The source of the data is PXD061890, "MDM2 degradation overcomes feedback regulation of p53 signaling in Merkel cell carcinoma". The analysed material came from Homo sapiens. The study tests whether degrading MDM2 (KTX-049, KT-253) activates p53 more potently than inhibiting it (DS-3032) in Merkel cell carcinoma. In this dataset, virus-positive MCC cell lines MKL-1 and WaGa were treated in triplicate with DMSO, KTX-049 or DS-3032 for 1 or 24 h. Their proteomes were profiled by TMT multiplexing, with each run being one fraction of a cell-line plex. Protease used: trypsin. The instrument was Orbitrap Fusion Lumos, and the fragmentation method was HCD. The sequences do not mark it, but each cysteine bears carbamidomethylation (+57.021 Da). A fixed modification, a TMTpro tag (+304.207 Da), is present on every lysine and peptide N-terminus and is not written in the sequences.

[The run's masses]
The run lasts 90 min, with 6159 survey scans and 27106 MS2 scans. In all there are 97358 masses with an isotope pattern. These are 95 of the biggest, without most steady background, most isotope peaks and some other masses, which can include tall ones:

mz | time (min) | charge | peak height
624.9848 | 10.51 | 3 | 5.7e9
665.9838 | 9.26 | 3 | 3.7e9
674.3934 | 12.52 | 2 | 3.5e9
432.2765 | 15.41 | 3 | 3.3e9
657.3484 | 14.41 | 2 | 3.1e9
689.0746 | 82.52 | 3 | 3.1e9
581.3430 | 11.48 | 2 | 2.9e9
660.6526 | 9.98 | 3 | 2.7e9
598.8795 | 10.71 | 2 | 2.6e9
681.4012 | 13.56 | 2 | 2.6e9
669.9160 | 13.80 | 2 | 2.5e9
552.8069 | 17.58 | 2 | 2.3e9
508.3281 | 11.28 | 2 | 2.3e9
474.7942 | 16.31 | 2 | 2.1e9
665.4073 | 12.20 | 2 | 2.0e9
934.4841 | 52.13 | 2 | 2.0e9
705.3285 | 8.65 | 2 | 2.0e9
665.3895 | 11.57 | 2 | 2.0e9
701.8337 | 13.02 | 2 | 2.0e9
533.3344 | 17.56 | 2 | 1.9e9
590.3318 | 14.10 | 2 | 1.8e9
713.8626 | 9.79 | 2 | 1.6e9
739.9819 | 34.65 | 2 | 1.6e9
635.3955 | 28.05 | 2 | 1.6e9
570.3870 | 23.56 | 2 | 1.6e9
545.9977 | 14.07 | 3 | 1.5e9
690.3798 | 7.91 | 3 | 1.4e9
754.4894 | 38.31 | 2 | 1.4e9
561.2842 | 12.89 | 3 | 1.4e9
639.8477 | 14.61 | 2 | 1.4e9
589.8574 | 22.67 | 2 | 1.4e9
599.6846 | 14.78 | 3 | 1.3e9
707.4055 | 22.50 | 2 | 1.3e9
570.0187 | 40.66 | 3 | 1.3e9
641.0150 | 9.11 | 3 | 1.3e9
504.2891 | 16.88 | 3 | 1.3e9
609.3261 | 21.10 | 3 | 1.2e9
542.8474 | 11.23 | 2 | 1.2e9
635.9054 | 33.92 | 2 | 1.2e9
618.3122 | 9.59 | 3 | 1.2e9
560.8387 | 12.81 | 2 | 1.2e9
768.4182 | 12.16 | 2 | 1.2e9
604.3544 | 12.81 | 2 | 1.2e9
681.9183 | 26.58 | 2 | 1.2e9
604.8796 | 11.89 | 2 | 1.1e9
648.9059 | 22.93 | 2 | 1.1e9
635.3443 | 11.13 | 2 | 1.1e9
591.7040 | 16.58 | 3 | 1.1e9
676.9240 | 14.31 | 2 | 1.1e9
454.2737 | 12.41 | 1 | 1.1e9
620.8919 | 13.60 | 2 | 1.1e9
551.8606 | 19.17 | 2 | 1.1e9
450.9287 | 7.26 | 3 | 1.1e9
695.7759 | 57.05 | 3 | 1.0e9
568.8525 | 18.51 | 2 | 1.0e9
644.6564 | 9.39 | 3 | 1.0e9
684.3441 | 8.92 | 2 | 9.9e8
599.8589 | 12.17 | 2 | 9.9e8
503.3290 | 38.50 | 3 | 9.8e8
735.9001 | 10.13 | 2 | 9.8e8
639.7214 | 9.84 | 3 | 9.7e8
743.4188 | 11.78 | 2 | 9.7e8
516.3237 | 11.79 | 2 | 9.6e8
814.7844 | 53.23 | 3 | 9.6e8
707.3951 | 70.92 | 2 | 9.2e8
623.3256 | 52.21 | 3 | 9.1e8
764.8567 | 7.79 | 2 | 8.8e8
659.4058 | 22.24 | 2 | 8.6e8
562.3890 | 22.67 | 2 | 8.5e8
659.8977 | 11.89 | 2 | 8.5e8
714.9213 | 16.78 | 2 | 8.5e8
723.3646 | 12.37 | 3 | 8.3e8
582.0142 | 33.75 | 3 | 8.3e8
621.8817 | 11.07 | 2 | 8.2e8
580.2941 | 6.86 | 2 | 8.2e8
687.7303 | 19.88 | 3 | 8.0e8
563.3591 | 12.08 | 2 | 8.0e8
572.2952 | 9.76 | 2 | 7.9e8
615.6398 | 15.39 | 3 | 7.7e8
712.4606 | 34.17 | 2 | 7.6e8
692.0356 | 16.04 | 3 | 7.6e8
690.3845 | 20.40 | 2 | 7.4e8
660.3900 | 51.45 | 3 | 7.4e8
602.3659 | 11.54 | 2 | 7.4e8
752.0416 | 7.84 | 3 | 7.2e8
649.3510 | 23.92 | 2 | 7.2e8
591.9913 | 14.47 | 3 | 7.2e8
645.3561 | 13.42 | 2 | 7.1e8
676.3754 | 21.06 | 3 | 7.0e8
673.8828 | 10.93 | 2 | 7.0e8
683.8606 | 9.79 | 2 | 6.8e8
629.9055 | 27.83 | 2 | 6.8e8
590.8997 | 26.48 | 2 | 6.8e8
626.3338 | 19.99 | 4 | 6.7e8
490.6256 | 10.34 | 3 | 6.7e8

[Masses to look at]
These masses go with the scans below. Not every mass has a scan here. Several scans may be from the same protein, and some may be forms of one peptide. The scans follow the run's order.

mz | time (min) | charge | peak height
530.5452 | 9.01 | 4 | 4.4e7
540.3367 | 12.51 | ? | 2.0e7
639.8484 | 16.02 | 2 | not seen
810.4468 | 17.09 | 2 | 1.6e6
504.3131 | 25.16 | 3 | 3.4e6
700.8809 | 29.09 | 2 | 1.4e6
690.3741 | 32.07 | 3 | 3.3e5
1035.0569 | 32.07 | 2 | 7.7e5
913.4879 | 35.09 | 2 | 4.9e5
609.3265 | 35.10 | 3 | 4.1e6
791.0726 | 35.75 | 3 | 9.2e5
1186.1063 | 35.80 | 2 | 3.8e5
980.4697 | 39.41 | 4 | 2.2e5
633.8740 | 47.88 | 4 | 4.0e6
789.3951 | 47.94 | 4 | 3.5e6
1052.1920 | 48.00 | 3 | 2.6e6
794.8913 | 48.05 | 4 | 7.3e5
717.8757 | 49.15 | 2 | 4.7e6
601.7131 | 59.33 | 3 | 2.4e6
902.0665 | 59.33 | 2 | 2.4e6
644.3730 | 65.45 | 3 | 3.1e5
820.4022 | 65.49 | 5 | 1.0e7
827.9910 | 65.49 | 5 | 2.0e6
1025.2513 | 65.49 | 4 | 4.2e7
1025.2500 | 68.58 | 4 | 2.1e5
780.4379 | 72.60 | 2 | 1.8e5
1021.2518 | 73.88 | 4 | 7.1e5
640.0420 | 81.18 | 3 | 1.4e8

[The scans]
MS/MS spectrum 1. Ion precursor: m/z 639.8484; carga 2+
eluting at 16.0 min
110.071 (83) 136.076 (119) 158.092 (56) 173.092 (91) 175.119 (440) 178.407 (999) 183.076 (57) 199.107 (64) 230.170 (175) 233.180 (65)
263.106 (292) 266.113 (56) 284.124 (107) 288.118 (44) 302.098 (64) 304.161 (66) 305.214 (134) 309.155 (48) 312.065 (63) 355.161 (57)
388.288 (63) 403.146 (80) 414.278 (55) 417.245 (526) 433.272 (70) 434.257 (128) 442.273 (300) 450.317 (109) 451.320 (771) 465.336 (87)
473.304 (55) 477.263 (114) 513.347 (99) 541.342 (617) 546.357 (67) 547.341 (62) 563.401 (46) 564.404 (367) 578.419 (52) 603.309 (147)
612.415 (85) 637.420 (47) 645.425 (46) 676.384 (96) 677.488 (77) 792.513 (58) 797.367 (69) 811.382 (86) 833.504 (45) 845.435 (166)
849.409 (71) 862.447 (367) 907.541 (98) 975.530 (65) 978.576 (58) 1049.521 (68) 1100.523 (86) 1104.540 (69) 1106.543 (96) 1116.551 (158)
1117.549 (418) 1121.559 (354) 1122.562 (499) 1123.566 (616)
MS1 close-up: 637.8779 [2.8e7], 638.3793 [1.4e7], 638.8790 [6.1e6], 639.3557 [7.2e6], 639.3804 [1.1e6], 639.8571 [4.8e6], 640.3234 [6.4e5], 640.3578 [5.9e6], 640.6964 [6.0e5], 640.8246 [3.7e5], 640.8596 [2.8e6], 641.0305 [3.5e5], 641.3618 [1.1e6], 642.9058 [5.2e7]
Best hit: EIEADLER, probability 99%
Ion assignments:
y1-NH3: 158.092
y1: 175.119
y2: 304.161
intact tag: 305.214
y3: 417.245
b1: 434.257
b2: 547.341
y5: 603.309
b3: 676.384
y7: 845.435
b5: 862.447
b6: 975.530

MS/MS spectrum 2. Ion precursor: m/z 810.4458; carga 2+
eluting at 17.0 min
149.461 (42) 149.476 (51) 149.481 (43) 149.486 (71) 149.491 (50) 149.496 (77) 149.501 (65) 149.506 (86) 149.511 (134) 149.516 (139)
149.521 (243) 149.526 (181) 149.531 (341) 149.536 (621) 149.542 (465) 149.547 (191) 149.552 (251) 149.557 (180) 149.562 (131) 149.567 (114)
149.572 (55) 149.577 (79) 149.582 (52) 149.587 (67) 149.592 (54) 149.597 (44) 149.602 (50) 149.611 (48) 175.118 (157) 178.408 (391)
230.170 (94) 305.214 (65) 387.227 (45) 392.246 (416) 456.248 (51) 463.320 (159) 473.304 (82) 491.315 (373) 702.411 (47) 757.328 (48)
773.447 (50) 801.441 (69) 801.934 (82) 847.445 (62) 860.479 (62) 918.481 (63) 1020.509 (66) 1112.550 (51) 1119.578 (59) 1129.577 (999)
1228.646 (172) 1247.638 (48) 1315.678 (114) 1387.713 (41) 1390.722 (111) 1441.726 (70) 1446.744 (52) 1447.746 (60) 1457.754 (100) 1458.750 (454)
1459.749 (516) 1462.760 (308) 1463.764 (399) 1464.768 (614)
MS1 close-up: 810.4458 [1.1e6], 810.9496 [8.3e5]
Best hit: SVPNASCVQVVR, probability 99%
Ion assignments:
y1: 175.118
intact tag: 305.214
b1: 392.246
a2: 463.320
b2-H2O: 473.304
b2: 491.315
b4: 702.411
b5: 773.447
parent-H2O++: 801.441
parent-NH3++: 801.934
y7: 847.445
b6: 860.479
y8: 918.481
b7: 1020.509
y10-NH3: 1112.550
b8: 1119.578
y10: 1129.577
y11: 1228.646
b9: 1247.638

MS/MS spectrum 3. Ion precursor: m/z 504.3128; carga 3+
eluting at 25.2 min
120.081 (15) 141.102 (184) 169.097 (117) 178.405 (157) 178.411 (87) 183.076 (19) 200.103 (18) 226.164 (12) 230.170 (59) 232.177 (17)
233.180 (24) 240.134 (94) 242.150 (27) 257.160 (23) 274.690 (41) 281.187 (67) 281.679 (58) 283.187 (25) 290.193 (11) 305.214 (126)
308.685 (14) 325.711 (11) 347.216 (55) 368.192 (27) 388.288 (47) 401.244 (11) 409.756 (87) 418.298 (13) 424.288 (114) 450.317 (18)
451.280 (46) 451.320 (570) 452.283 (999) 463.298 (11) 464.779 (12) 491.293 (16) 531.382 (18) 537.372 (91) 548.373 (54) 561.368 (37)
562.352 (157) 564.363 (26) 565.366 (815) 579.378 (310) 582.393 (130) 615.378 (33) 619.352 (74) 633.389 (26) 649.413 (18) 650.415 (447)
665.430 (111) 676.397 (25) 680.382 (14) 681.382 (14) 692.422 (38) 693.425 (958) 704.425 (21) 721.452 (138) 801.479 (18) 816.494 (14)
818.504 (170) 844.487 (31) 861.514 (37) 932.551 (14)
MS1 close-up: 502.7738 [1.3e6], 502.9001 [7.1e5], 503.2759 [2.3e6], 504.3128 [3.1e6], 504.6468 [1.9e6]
Best hit: FIQPAAQK, probability 99%
Ion assignments:
imm(F): 120.081
PA-CO internal: 141.102
PA internal: 169.097
AQ internal: 200.103
y1++: 226.164
PAA internal: 240.134
IQ internal: 242.150
y2-NH3++: 281.679
y2++: 290.193
intact tag: 305.214
y3++: 325.711
QPAA internal: 368.192
y5-NH3++: 401.244
y5++: 409.756
a1: 424.288
y1: 451.320
b1: 452.283
a2: 537.372
y2-H2O: 561.368
y2-NH3: 562.352
b2: 565.366
y2: 579.378
y3-NH3: 633.389
y3: 650.415
a3: 665.430
b3-NH3: 676.397
b3: 693.425
y4-NH3: 704.425
y4: 721.452
y5-NH3: 801.479
y5: 818.504
b5-NH3: 844.487
b5: 861.514
b6: 932.551

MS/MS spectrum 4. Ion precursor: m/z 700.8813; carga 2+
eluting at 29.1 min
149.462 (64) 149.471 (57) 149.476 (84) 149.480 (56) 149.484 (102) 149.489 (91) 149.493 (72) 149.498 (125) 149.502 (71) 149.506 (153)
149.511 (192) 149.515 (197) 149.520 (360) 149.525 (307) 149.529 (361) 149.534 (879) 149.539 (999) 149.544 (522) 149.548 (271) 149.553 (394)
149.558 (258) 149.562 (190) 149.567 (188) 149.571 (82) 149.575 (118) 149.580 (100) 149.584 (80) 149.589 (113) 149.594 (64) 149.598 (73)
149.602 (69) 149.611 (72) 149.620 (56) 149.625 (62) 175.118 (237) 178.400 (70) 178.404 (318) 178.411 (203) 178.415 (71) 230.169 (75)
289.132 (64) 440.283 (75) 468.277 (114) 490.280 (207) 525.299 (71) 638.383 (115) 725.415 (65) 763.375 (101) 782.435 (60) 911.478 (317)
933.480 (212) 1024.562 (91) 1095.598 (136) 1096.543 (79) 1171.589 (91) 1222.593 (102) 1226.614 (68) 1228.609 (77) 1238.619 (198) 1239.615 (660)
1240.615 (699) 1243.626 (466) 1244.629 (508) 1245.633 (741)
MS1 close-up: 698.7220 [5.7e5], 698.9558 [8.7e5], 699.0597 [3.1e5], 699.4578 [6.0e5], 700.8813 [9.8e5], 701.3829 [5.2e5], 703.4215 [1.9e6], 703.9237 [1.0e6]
Best hit: YGISGELAMR, probability 90%
Ion assignments:
y1: 175.118
y2-NH3: 289.132
a1: 440.283
b1: 468.277
y4: 490.280
b2: 525.299
b3: 638.383
b4: 725.415
y7: 763.375
b5: 782.435
b6: 911.478
y9: 933.480
b7: 1024.562
b8: 1095.598

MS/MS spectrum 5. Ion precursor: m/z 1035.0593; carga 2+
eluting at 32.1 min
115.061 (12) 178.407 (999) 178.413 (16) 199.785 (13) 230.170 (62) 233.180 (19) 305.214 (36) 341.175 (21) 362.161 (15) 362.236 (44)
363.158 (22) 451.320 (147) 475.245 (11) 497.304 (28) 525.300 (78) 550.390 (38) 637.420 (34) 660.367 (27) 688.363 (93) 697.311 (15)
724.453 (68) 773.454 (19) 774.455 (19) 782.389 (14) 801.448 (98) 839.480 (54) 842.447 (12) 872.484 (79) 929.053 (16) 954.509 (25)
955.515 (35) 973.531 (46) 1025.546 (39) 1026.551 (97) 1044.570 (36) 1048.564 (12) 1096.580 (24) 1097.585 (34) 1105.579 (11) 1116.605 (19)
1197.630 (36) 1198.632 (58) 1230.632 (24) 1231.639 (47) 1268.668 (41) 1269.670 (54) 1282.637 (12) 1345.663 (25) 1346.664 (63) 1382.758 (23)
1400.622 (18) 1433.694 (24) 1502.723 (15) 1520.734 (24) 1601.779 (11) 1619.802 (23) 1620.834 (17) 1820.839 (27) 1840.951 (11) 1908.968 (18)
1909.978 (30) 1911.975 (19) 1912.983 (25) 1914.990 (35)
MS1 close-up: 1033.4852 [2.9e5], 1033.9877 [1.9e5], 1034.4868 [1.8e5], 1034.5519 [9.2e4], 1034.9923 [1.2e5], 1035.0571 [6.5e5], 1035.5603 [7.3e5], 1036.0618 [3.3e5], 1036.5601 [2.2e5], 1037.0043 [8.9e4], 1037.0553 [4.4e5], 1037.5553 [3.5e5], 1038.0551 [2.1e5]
Best hit: GYYLATAADDSSVK, probability 99%
Ion assignments:
intact tag: 305.214
b1: 362.236
y1: 451.320
a2: 497.304
b2: 525.300
y2: 550.390
y3: 637.420
a3: 660.367
b3: 688.363
y4: 724.453
a4: 773.454
b4: 801.448
y5: 839.480
b5: 872.484
y6: 954.509
b6-H2O: 955.515
b6: 973.531
y7: 1025.546
parent-NH3++: 1026.551
b7: 1044.570
y8: 1096.580
y9: 1197.630
b9: 1230.632
y10: 1268.668
y10 13C: 1269.670
b10: 1345.663

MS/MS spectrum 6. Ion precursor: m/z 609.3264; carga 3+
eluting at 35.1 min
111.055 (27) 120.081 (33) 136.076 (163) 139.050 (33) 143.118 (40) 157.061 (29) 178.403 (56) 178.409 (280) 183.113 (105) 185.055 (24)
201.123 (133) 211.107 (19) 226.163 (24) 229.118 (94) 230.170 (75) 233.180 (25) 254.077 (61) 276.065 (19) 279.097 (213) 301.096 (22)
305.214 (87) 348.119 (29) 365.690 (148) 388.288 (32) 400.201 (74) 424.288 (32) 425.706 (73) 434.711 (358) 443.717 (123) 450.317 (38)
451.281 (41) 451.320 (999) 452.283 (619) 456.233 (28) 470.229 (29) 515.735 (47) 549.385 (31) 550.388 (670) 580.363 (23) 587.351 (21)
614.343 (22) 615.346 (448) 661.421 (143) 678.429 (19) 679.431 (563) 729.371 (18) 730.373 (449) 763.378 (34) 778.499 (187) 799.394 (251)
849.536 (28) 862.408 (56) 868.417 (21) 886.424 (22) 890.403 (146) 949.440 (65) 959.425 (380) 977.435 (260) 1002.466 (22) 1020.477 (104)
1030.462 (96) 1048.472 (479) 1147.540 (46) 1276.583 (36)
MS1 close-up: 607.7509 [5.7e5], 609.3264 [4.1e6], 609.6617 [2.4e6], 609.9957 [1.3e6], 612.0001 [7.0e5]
Best hit: FYDCSAVEVK, probability 99%
Ion assignments:
imm(F): 120.081
imm(Y): 136.076
VE-CO internal: 201.123
VE-H2O internal: 211.107
y1++: 226.163
VE internal: 229.118
DC internal: 276.065
YD internal: 279.097
intact tag: 305.214
a1: 424.288
y1: 451.320
b1: 452.283
y2: 550.388
a2: 587.351
b2: 615.346
y3-H2O: 661.421
y3: 679.431
b3: 730.373
y4: 778.499
y5: 849.536
a4: 862.408
b4: 890.403
a5: 949.440
b5-H2O: 959.425
b5: 977.435
a6: 1020.477
b6-H2O: 1030.462
b6: 1048.472
b7: 1147.540
b8: 1276.583

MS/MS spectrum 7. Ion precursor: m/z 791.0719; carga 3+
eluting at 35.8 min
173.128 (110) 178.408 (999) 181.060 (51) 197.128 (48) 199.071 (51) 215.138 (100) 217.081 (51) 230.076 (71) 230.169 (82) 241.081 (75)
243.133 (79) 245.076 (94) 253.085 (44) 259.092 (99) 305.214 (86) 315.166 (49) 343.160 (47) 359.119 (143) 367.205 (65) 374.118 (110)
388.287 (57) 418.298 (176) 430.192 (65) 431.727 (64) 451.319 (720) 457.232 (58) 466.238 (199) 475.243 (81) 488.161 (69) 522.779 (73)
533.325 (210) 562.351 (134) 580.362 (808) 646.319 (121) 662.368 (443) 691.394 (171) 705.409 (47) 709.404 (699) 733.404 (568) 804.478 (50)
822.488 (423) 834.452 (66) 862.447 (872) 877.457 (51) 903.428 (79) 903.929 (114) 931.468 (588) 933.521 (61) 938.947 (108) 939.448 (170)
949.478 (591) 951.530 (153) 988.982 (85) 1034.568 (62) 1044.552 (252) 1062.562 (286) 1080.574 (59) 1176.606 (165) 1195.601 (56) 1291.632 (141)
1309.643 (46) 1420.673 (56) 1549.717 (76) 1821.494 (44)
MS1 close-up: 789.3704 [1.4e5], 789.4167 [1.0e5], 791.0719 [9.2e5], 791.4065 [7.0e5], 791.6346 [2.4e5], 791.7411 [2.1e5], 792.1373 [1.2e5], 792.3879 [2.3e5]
Best hit: IDEAESLNDEELEEK, probability 99%
Ion assignments:
ES-H2O internal: 199.071
EL-CO internal: 215.138
ES internal: 217.081
ND internal: 230.076
EE-H2O internal: 241.081
EL internal: 243.133
DE internal: 245.076
EE internal: 259.092
intact tag: 305.214
SLN internal: 315.166
LND internal: 343.160
NDE internal: 359.119
DEE internal: 374.118
b1: 418.298
SLND internal: 430.192
y1: 451.319
NDEE internal: 488.161
b2: 533.325
y2-H2O: 562.351
y2: 580.362
y8-H2O++: 646.319
b3: 662.368
y3-H2O: 691.394
a4: 705.409
y3: 709.404
b4: 733.404
y4-H2O: 804.478
y4: 822.488
a5: 834.452
b5: 862.447
b6-H2O: 931.468
y5-H2O: 933.521
b6: 949.478
y5: 951.530
a7: 1034.568
b7-H2O: 1044.552
b7: 1062.562
y6: 1080.574
b8: 1176.606
y7: 1195.601
b9: 1291.632
y8: 1309.643
b10: 1420.673
b11: 1549.717

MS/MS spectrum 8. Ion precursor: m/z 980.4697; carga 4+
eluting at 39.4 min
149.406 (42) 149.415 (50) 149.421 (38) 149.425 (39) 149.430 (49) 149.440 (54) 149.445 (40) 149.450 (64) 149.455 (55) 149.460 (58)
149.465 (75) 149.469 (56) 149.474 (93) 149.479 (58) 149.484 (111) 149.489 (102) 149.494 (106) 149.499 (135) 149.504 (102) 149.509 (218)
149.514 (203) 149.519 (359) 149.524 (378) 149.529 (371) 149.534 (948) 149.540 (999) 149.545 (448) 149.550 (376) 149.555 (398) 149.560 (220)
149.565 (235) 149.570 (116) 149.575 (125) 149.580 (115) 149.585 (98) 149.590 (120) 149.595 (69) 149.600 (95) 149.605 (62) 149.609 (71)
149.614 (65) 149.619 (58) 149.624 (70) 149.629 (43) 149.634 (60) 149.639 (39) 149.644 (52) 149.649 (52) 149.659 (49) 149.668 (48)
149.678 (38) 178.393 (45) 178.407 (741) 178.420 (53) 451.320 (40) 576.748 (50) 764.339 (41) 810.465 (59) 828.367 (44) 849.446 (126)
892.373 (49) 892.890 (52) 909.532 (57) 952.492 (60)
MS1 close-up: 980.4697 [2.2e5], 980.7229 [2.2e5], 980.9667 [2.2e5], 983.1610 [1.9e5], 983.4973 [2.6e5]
Best hit: CCNH[+15.9949]PYLFDGAEPGPPYTTDM[+15.9949]HLVTNSGK, probability 30% / CCNH[+15.9949]PYLFDGAEP[+15.9949]GPPYTTDMHLVTNSGK, probability 5%
The fragments leave the site open.
Ion assignments, assuming the first:
y1: 451.320
b6++: 576.748
b9++: 764.339
y5: 810.465
b11++: 828.367
b4: 892.373
b12++: 892.890
y6: 909.532

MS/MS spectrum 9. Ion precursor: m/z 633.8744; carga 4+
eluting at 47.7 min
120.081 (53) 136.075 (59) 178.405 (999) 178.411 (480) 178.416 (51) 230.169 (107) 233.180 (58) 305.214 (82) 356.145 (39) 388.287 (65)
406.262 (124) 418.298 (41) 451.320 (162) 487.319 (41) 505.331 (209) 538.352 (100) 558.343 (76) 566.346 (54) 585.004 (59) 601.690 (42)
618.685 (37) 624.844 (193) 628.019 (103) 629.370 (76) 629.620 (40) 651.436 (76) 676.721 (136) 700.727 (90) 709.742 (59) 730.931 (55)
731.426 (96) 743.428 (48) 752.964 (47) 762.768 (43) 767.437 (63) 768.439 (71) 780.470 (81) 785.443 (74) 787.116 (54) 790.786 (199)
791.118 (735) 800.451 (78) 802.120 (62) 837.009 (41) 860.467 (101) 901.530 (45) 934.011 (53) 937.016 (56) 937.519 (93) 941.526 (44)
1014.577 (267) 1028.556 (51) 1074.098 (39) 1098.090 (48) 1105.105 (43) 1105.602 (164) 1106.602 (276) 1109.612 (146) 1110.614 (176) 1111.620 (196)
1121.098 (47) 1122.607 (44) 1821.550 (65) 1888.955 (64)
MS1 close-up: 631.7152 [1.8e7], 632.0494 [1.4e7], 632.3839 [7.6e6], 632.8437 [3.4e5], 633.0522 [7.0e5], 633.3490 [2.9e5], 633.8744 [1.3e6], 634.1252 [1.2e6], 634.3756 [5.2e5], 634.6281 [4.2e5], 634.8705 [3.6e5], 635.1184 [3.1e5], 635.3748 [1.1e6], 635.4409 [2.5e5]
Best hit: TVPEELVKPEELSK with a sodium ion in place of a proton (+21.982 Da) (unlocalised), probability 90%
Ion assignments:
intact tag: 305.214
PEE internal: 356.145
b1: 406.262
y1: 451.320
b2-H2O: 487.319
b2: 505.331
y2: 538.352
y9+++: 558.343
parent-H2O++++: 629.370
parent-NH3++++: 629.620
y3: 651.436
y12+++: 676.721
y13+++: 709.742
y7++: 730.931
b4: 731.426
b8++: 752.964
y9++: 837.009
b5: 860.467
y10++: 901.530
b11++: 941.526
y12++: 1014.577
y6: 1028.556

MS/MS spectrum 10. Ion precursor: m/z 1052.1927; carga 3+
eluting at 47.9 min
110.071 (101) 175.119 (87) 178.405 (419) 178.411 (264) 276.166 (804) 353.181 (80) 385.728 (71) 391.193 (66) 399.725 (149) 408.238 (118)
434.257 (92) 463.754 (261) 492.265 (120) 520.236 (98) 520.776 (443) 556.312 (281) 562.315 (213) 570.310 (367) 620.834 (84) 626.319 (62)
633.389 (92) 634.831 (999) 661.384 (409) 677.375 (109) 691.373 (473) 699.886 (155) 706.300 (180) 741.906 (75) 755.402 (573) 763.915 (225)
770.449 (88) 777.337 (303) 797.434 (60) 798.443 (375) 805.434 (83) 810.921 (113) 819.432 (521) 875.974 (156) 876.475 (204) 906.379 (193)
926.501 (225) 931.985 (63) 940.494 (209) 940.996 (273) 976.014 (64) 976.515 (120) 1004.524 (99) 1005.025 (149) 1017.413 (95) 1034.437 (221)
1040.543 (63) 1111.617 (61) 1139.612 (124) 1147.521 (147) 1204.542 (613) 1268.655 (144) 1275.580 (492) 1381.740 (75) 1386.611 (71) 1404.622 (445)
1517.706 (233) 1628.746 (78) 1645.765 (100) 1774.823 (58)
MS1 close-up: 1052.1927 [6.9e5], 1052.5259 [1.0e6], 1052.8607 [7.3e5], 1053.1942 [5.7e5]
Best hit: EQVHQGGVELQQLEAGLQEAGEEDTR, probability 99%
Ion assignments:
imm(H): 110.071
y1: 175.119
y2: 276.166
y3: 391.193
b4++: 399.725
b1: 434.257
b5++: 463.754
b6++: 492.265
y4: 520.236
b7++: 520.776
b2: 562.315
b8++: 570.310
b9-NH3++: 626.319
a3: 633.389
b9++: 634.831
b3: 661.384
b10++: 691.373
y6: 706.300
b11++: 755.402
a4: 770.449
y7: 777.337
b4: 798.443
b12-NH3++: 810.921
b12++: 819.432
b13++: 875.974
b13++ 13C: 876.475
y8: 906.379
b5: 926.501
b14-NH3++: 931.985
b14++: 940.494
b14++ 13C: 940.996
b15++: 976.014
b15++ 13C: 976.515
b16++: 1004.524
b16++ 13C: 1005.025
y9-NH3: 1017.413
y9: 1034.437
b7: 1040.543
a8: 1111.617
b8: 1139.612
y10: 1147.521
y11: 1204.542
b9: 1268.655
y12: 1275.580
b10: 1381.740
y13-H2O: 1386.611
y13: 1404.622
y14: 1517.706
y15-NH3: 1628.746
y15: 1645.765

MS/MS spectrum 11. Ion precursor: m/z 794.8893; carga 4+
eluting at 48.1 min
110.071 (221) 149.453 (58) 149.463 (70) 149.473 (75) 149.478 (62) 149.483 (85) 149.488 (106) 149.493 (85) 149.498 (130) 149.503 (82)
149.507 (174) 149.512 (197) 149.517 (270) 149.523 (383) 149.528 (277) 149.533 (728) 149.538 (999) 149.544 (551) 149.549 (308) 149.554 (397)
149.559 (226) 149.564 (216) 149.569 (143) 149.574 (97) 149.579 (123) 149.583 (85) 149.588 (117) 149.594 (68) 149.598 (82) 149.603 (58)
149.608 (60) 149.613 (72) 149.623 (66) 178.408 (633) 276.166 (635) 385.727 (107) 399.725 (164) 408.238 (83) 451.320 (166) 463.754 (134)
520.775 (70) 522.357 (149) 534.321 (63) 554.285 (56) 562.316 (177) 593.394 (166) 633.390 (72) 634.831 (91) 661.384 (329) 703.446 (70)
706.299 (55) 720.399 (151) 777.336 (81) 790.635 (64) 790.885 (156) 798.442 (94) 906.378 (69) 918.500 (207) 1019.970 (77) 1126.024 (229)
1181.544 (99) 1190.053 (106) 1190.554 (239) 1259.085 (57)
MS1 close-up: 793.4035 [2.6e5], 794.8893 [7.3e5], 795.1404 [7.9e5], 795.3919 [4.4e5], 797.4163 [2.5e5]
Best hit: EQVHQGGVELQQLEAGLQEAGEEDTR, carrying a sodium ion in place of a proton (+21.982 Da) at an undetermined site, probability 40%
Ion assignments:
imm(H): 110.071
y2: 276.166
b4++: 399.725
b5++: 463.754
b7++: 520.775
a2: 534.321
b2: 562.316
a3: 633.390
b9++: 634.831
b3: 661.384
y6: 706.299
y7: 777.336
parent-NH3++++: 790.635
parent-NH3++++ 13C: 790.885
b4: 798.442
y8: 906.378
y21++: 1126.024
y22-NH3++: 1181.544
y22++: 1190.053
y22++ 13C: 1190.554

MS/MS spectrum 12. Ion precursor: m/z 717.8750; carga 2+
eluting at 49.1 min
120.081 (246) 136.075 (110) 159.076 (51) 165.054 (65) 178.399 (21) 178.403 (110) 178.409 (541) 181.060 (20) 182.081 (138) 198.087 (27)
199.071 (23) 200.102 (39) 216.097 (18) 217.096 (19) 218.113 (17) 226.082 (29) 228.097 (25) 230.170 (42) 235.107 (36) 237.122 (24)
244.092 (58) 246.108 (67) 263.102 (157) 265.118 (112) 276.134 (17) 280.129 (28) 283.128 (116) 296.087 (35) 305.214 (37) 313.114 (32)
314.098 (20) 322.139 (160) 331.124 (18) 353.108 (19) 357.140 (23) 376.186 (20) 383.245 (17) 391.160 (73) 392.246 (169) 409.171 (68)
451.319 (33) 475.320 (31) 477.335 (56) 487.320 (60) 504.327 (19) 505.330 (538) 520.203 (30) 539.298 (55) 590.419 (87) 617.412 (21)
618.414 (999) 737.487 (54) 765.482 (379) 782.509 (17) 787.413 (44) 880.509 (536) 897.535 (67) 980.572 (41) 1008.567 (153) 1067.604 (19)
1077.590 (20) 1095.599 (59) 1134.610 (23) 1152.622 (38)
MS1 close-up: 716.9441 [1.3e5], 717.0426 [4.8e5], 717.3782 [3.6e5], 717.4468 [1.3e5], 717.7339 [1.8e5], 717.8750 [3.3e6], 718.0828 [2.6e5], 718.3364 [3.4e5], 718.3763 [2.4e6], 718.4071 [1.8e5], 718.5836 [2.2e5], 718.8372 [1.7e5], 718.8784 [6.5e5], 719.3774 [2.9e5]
Best hit: SLIFDQSGTY, probability 99%
Ion assignments:
imm(F): 120.081
imm(Y): 136.075
GT internal: 159.076
y1: 182.081
QS-H2O internal: 198.087
QS internal: 216.097
SGT-H2O internal: 228.097
FD-CO internal: 235.107
DQ internal: 244.092
SGT internal: 246.108
FD internal: 263.102
y2-H2O: 265.118
y2: 283.128
intact tag: 305.214
DQS-H2O internal: 313.114
y3-H2O: 322.139
DQS internal: 331.124
IFD internal: 376.186
FDQ internal: 391.160
b1: 392.246
y4-H2O: 409.171
a2: 477.335
b2-H2O: 487.320
b2: 505.330
a3: 590.419
b3: 618.414
a4: 737.487
b4: 765.482
b5: 880.509
a6: 980.572
b6: 1008.567
a7: 1067.604
b7-H2O: 1077.590
b7: 1095.599
b8-H2O: 1134.610
b8: 1152.622

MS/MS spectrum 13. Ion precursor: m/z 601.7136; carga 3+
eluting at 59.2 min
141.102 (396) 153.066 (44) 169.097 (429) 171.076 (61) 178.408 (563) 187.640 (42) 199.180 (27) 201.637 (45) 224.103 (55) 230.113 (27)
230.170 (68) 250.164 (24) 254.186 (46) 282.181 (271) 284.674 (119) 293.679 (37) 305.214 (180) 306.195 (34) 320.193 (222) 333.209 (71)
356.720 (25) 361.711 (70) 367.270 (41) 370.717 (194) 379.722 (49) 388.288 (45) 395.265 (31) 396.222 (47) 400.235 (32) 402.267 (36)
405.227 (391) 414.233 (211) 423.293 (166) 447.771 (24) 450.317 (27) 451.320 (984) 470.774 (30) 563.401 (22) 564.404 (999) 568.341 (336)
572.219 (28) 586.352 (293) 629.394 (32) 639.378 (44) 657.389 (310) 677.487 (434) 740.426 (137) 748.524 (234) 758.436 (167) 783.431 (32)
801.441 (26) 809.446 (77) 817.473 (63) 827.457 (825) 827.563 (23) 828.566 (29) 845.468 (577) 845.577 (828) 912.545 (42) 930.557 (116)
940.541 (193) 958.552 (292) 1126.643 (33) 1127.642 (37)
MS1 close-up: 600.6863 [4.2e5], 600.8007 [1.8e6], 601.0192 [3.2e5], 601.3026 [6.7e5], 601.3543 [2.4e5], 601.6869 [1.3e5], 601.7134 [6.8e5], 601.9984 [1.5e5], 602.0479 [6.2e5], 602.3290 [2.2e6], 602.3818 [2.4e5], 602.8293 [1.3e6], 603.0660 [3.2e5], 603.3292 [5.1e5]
Best hit: PPSATSIPAILK, probability 99%
Ion assignments:
PA-CO internal: 141.102
PA internal: 169.097
IPA internal: 282.181
intact tag: 305.214
IPAI internal: 395.265
b1: 402.267
y5++: 423.293
y1: 451.320
y2: 564.404
b3-H2O: 568.341
b3: 586.352
a4: 629.394
b4-H2O: 639.378
b4: 657.389
y3: 677.487
b5-H2O: 740.426
y4: 748.524
b5: 758.436
a6: 817.473
b6-H2O: 827.457
b6: 845.468
y5: 845.577
a7: 930.557
b7-H2O: 940.541
b7: 958.552
b9: 1126.643
b9 13C: 1127.642

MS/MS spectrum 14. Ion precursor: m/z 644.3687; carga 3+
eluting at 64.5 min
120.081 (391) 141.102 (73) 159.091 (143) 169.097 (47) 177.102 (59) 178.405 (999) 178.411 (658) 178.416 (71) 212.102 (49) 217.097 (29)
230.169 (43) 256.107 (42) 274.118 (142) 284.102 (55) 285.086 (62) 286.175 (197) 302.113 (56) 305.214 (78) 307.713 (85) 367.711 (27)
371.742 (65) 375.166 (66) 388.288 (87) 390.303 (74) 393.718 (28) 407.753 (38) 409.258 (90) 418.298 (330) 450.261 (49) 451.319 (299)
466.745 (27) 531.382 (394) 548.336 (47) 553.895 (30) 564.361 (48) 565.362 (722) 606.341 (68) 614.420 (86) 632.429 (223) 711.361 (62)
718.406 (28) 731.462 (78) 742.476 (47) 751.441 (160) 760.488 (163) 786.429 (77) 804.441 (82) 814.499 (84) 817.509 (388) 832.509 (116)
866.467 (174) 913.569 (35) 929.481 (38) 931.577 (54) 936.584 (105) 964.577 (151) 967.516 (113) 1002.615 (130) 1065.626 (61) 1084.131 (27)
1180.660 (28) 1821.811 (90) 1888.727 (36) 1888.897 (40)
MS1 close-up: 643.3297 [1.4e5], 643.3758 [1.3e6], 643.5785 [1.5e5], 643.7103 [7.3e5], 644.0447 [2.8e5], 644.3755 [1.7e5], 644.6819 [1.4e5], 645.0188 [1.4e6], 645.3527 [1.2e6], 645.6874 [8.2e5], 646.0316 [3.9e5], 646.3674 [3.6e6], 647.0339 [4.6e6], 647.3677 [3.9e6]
Best hit: LLTQGFTN[+0.9840]WNK, probability 99%
Ion assignments:
imm(F): 120.081
imm(W): 159.091
N[+0.9840]W-CO internal: 274.118
N[+0.9840]W internal: 302.113
intact tag: 305.214
y3-NH3++: 367.711
a1: 390.303
b1: 418.298
y1: 451.319
b2: 531.382
y2-NH3: 548.336
y2: 565.362
b3-H2O: 614.420
b3: 632.429
b4-H2O: 742.476
y3: 751.441
b4: 760.488
b5: 817.509
y4: 866.467
a6: 936.584
b6: 964.577
y5: 967.516
b7: 1065.626
b8: 1180.660

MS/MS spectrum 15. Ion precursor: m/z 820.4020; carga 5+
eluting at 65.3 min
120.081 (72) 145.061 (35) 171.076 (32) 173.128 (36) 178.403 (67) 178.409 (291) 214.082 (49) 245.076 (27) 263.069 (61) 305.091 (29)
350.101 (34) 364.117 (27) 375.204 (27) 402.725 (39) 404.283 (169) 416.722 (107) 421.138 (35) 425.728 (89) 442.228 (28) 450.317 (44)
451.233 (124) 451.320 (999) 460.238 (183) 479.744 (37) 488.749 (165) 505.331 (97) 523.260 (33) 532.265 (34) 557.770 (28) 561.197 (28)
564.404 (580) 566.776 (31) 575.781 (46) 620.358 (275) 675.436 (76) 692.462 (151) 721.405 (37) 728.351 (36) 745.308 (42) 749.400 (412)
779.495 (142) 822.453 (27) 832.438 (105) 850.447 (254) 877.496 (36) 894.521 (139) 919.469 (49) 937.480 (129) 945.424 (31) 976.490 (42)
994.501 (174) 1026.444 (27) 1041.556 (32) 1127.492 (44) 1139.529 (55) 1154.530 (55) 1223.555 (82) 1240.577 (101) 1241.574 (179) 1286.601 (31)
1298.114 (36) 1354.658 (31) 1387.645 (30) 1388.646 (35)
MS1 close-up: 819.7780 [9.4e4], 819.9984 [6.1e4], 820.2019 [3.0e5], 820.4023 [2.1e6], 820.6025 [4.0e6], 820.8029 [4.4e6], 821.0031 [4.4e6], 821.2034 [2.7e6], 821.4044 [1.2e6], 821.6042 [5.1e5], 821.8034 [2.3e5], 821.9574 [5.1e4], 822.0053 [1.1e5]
Best hit: VTDETSGCSLTCAQFHPDGLIFGTGTM[+15.9949]DSQIK, probability 99%
Ion assignments:
imm(F): 120.081
SG internal: 145.061
DE internal: 245.076
M[+15.9949]D internal: 263.069
SGC internal: 305.091
M[+15.9949]DS internal: 350.101
TM[+15.9949]D internal: 364.117
b1: 404.283
GTM[+15.9949]D internal: 421.138
y1: 451.320
b2: 505.331
y2: 564.404
b3: 620.358
y3-NH3: 675.436
y3: 692.462
a4: 721.405
b4: 749.400
y4: 779.495
a5: 822.453
b5-H2O: 832.438
b5: 850.447
y5-NH3: 877.496
y5: 894.521
b6-H2O: 919.469
b6: 937.480
b7-H2O: 976.490
b7: 994.501
y6: 1041.556
b8: 1154.530
b9-H2O: 1223.555
b9: 1241.574
b10: 1354.658

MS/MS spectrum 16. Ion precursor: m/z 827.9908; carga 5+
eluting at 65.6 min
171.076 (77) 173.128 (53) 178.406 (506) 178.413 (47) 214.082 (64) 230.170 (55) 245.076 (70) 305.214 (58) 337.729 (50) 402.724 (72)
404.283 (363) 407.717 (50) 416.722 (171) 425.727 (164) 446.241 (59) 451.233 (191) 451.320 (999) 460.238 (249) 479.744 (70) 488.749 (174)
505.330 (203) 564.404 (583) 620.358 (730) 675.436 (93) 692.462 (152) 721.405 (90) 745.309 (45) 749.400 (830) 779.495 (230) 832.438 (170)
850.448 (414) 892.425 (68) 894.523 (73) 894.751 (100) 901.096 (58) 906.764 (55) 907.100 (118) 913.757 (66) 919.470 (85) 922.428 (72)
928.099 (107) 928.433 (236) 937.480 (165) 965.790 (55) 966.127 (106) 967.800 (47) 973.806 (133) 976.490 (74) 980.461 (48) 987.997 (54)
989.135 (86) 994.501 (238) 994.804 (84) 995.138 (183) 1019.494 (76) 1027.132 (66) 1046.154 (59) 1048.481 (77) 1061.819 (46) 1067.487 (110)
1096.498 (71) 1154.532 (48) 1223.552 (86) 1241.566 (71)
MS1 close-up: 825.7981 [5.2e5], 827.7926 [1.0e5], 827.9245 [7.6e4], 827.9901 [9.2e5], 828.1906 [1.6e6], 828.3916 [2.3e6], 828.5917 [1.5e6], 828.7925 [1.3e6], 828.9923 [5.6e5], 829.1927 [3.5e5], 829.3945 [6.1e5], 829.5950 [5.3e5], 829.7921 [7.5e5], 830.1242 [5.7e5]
Compared with scan 15, this peptide measures about 37.94 Da heavier. Recurring here: that scan's b7, b8, b9, y1, y2, y3, y4 and y5.
Best hit: VTDETSGCSLTCAQFHPDGLIFGTGTM[+15.9949]DSQIK with a calcium ion in place of two protons (+37.947 Da) (unlocalised), probability 85%
Ion assignments:
DE internal: 245.076
intact tag: 305.214
b1: 404.283
y1: 451.320
b2: 505.330
y2: 564.404
b3: 620.358
y3-NH3: 675.436
y3: 692.462
a4: 721.405
b4: 749.400
y4: 779.495
b5-H2O: 832.438
b5: 850.448
y5: 894.523
b6-H2O: 919.470
y22+++: 928.099
y22+++ 13C: 928.433
b6: 937.480
y23+++: 965.790
y23+++ 13C: 966.127
b7-H2O: 976.490
b7: 994.501
y24+++: 994.804
y24+++ 13C: 995.138
y16++: 1019.494
b8: 1154.532
b9-H2O: 1223.552
b9: 1241.566

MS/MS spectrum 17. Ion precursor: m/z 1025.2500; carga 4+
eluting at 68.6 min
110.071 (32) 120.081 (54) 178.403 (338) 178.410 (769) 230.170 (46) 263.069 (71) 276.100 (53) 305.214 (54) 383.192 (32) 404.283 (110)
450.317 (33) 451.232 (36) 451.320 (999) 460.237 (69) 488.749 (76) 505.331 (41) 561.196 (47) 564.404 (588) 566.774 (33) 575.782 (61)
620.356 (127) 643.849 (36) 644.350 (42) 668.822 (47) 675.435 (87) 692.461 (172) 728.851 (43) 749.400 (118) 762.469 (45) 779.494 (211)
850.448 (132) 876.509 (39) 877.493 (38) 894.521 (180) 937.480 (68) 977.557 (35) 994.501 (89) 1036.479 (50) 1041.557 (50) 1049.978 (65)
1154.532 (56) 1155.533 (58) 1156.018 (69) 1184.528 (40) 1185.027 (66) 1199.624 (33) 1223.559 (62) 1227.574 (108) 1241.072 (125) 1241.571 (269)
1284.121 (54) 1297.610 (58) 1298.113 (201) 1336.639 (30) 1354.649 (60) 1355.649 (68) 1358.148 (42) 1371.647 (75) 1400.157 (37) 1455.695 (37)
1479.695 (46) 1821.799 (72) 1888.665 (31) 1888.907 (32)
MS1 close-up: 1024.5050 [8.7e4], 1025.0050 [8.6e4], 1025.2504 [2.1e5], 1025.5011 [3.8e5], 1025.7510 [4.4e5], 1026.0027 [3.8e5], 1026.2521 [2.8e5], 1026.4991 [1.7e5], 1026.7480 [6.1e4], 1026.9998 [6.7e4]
Same neutral mass as scan 15, at another charge, but 3 min later. The peaks in common include that scan's b9, b10, y1, y2, y3, y4, y5 and y6.
Best hit: VTDETSGCSLTCAQFHPDGLIFGTGTM[+15.9949]DSQIK, probability 99%
Ion assignments:
imm(H): 110.071
imm(F): 120.081
M[+15.9949]D internal: 263.069
intact tag: 305.214
PDGL internal: 383.192
b1: 404.283
y1: 451.320
b2: 505.331
y2: 564.404
b3: 620.356
y3-NH3: 675.435
y3: 692.461
b4: 749.400
y4-NH3: 762.469
y4: 779.494
b5: 850.448
y5-H2O: 876.509
y5-NH3: 877.493
y5: 894.521
b6: 937.480
y6-CH4SO: 977.557
b7: 994.501
y6: 1041.557
b16++: 1049.978
b8: 1154.532
b8 13C: 1155.533
b18++: 1156.018
b19++: 1184.528
b19++ 13C: 1185.027
y8: 1199.624
b9-H2O: 1223.559
b20++: 1241.072
b9: 1241.571
b21++: 1297.610
b10-H2O: 1336.639
b10: 1354.649
b10 13C: 1355.649
b11: 1455.695

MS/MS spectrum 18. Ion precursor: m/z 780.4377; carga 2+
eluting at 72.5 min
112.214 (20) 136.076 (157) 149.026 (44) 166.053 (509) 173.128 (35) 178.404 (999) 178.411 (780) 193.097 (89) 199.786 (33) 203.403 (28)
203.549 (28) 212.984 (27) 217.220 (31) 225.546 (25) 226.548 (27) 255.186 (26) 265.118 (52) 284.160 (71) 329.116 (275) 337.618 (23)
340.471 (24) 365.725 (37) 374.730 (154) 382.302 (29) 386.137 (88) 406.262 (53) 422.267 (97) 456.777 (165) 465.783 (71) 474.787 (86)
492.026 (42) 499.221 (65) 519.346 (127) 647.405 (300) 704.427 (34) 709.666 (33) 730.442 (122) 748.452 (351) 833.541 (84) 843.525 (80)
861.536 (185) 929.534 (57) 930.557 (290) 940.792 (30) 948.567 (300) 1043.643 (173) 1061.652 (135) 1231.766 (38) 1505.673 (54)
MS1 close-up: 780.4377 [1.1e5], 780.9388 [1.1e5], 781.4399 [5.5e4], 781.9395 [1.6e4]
Best hit: TLQTISLLGYM[+15.9949], probability 99%
Ion assignments:
imm(Y): 136.076
y1: 166.053
y2-CH4SO: 265.118
y2: 329.116
y3: 386.137
b1: 406.262
y4: 499.221
b2: 519.346
b3: 647.405
b4-H2O: 730.442
b4: 748.452
a5: 833.541
b5-H2O: 843.525
b5: 861.536
b6-H2O: 930.557
b6: 948.567
b7-H2O: 1043.643
b7: 1061.652
b9: 1231.766

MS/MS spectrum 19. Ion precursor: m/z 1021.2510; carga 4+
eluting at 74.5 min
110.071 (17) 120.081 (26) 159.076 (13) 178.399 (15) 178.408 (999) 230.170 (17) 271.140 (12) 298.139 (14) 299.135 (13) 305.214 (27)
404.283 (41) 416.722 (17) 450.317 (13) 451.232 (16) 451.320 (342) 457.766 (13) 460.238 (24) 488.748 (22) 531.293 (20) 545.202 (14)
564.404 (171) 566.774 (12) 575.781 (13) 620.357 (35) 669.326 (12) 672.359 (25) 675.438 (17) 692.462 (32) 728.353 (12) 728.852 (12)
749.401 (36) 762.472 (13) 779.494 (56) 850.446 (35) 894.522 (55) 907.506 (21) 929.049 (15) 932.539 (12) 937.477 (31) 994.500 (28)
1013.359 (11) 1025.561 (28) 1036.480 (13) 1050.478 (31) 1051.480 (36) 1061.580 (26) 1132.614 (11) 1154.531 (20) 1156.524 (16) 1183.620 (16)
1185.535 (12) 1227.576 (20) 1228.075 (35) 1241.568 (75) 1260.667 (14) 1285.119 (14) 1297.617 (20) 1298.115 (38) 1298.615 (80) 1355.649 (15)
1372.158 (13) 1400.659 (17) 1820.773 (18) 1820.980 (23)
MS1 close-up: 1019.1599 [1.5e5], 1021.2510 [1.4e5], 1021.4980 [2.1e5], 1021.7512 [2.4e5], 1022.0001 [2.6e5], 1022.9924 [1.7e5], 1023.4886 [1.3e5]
Compared with scan 17, the neutral mass is about 16.00 Da lighter. The peaks in common include that scan's b8, b9, b21++, y1, y2, y3, y4 and y5. Moved by the same mass: that scan's y6 to 1025.561, y8 to 1183.620.
Best hit: VTDETSGCSLTCAQFHPDGLIFGTGTMDSQIK, probability 99%
Ion assignments:
imm(H): 110.071
imm(F): 120.081
intact tag: 305.214
b1: 404.283
y1: 451.320
y2: 564.404
b3: 620.357
y3-NH3: 675.438
y3: 692.462
b4: 749.401
y4-NH3: 762.472
y4: 779.494
b5: 850.446
y5: 894.522
b6: 937.477
b7: 994.500
y6: 1025.561
b8: 1154.531
y8: 1183.620
b9: 1241.568
b21++: 1297.617
b21++ 13C: 1298.115
b21++ 13C2: 1298.615

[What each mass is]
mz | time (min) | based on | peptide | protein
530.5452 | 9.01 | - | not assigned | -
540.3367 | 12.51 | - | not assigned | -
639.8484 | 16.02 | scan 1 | EIEADLER | SPC24
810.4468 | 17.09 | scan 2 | SVPNASCVQVVR | PRPF19
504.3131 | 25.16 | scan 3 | FIQPAAQK | SMARCA5
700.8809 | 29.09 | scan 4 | YGISGELAMR | ABCF3
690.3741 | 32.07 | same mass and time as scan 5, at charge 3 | GYYLATAADDSSVK | PRPF19
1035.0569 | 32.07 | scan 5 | GYYLATAADDSSVK | PRPF19
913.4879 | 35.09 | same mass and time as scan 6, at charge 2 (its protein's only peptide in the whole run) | FYDCSAVEVK | PARD6G (rests on one peptide)
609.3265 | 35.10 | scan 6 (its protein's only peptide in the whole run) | FYDCSAVEVK | PARD6G (rests on one peptide)
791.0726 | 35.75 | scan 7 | IDEAESLNDEELEEK | SMARCA5
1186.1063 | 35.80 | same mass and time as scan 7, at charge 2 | IDEAESLNDEELEEK | SMARCA5
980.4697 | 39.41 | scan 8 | CCNH[+15.9949]PYLFDGAEPGPPYTTDM[+15.9949]HLVTNSGK (only a guess) | SMARCA5, if the peptide is right
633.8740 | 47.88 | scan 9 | TVPEELVKPEELSK with a sodium ion in place of a proton (+21.982 Da) (unlocalised) | PRPF19
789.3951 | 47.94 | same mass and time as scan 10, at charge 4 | EQVHQGGVELQQLEAGLQEAGEEDTR | SPC24
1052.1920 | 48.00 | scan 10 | EQVHQGGVELQQLEAGLQEAGEEDTR | SPC24
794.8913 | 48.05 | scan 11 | EQVHQGGVELQQLEAGLQEAGEEDTR, carrying a sodium ion in place of a proton (+21.982 Da) at an undetermined site (only a guess) | SPC24, if the peptide is right
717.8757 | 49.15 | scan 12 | SLIFDQSGTY | PRPF19
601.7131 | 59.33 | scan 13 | PPSATSIPAILK | PRPF19
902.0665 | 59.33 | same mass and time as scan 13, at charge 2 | PPSATSIPAILK | PRPF19
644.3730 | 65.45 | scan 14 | LLTQGFTN[+0.9840]WNK | SMARCA5
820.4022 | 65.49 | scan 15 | VTDETSGCSLTCAQFHPDGLIFGTGTM[+15.9949]DSQIK | PRPF19
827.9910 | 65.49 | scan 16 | VTDETSGCSLTCAQFHPDGLIFGTGTM[+15.9949]DSQIK plus a calcium ion in place of two protons (+37.947 Da), site not determined | PRPF19
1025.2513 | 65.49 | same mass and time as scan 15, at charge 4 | VTDETSGCSLTCAQFHPDGLIFGTGTM[+15.9949]DSQIK | PRPF19
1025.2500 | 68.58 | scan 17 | VTDETSGCSLTCAQFHPDGLIFGTGTM[+15.9949]DSQIK | PRPF19
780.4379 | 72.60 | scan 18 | TLQTISLLGYM[+15.9949] | SMARCA5
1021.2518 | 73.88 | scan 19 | VTDETSGCSLTCAQFHPDGLIFGTGTMDSQIK | PRPF19
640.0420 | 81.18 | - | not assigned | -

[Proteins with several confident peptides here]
- Scans 1 and 10: 2 peptides of Kinetochore protein Spc24 (SPC24, Q8NBT2). These scans cover residues 71-96 and 113-120 of its 197 residues. Scan 11 may belong here too.
- Scans 2, 5, 9, 12, 13, 15, 16, 17 and 19: 6 peptides of Pre-mRNA-processing factor 19 (PRPF19, Q9UMS4). These scans cover residues 65-76, 193-206, 292-303, 344-375, 404-417 and 440-449 of its 504 residues.
- Scans 3, 7, 14 and 18: 4 peptides of SWI/SNF-related matrix-associated actin-dependent regulator of chromatin subfamily A member 5 (SMARCA5, O60264). These scans cover residues 105-112, 212-222, 820-834 and 837-847 of its 1052 residues. Scan 8 may belong here too.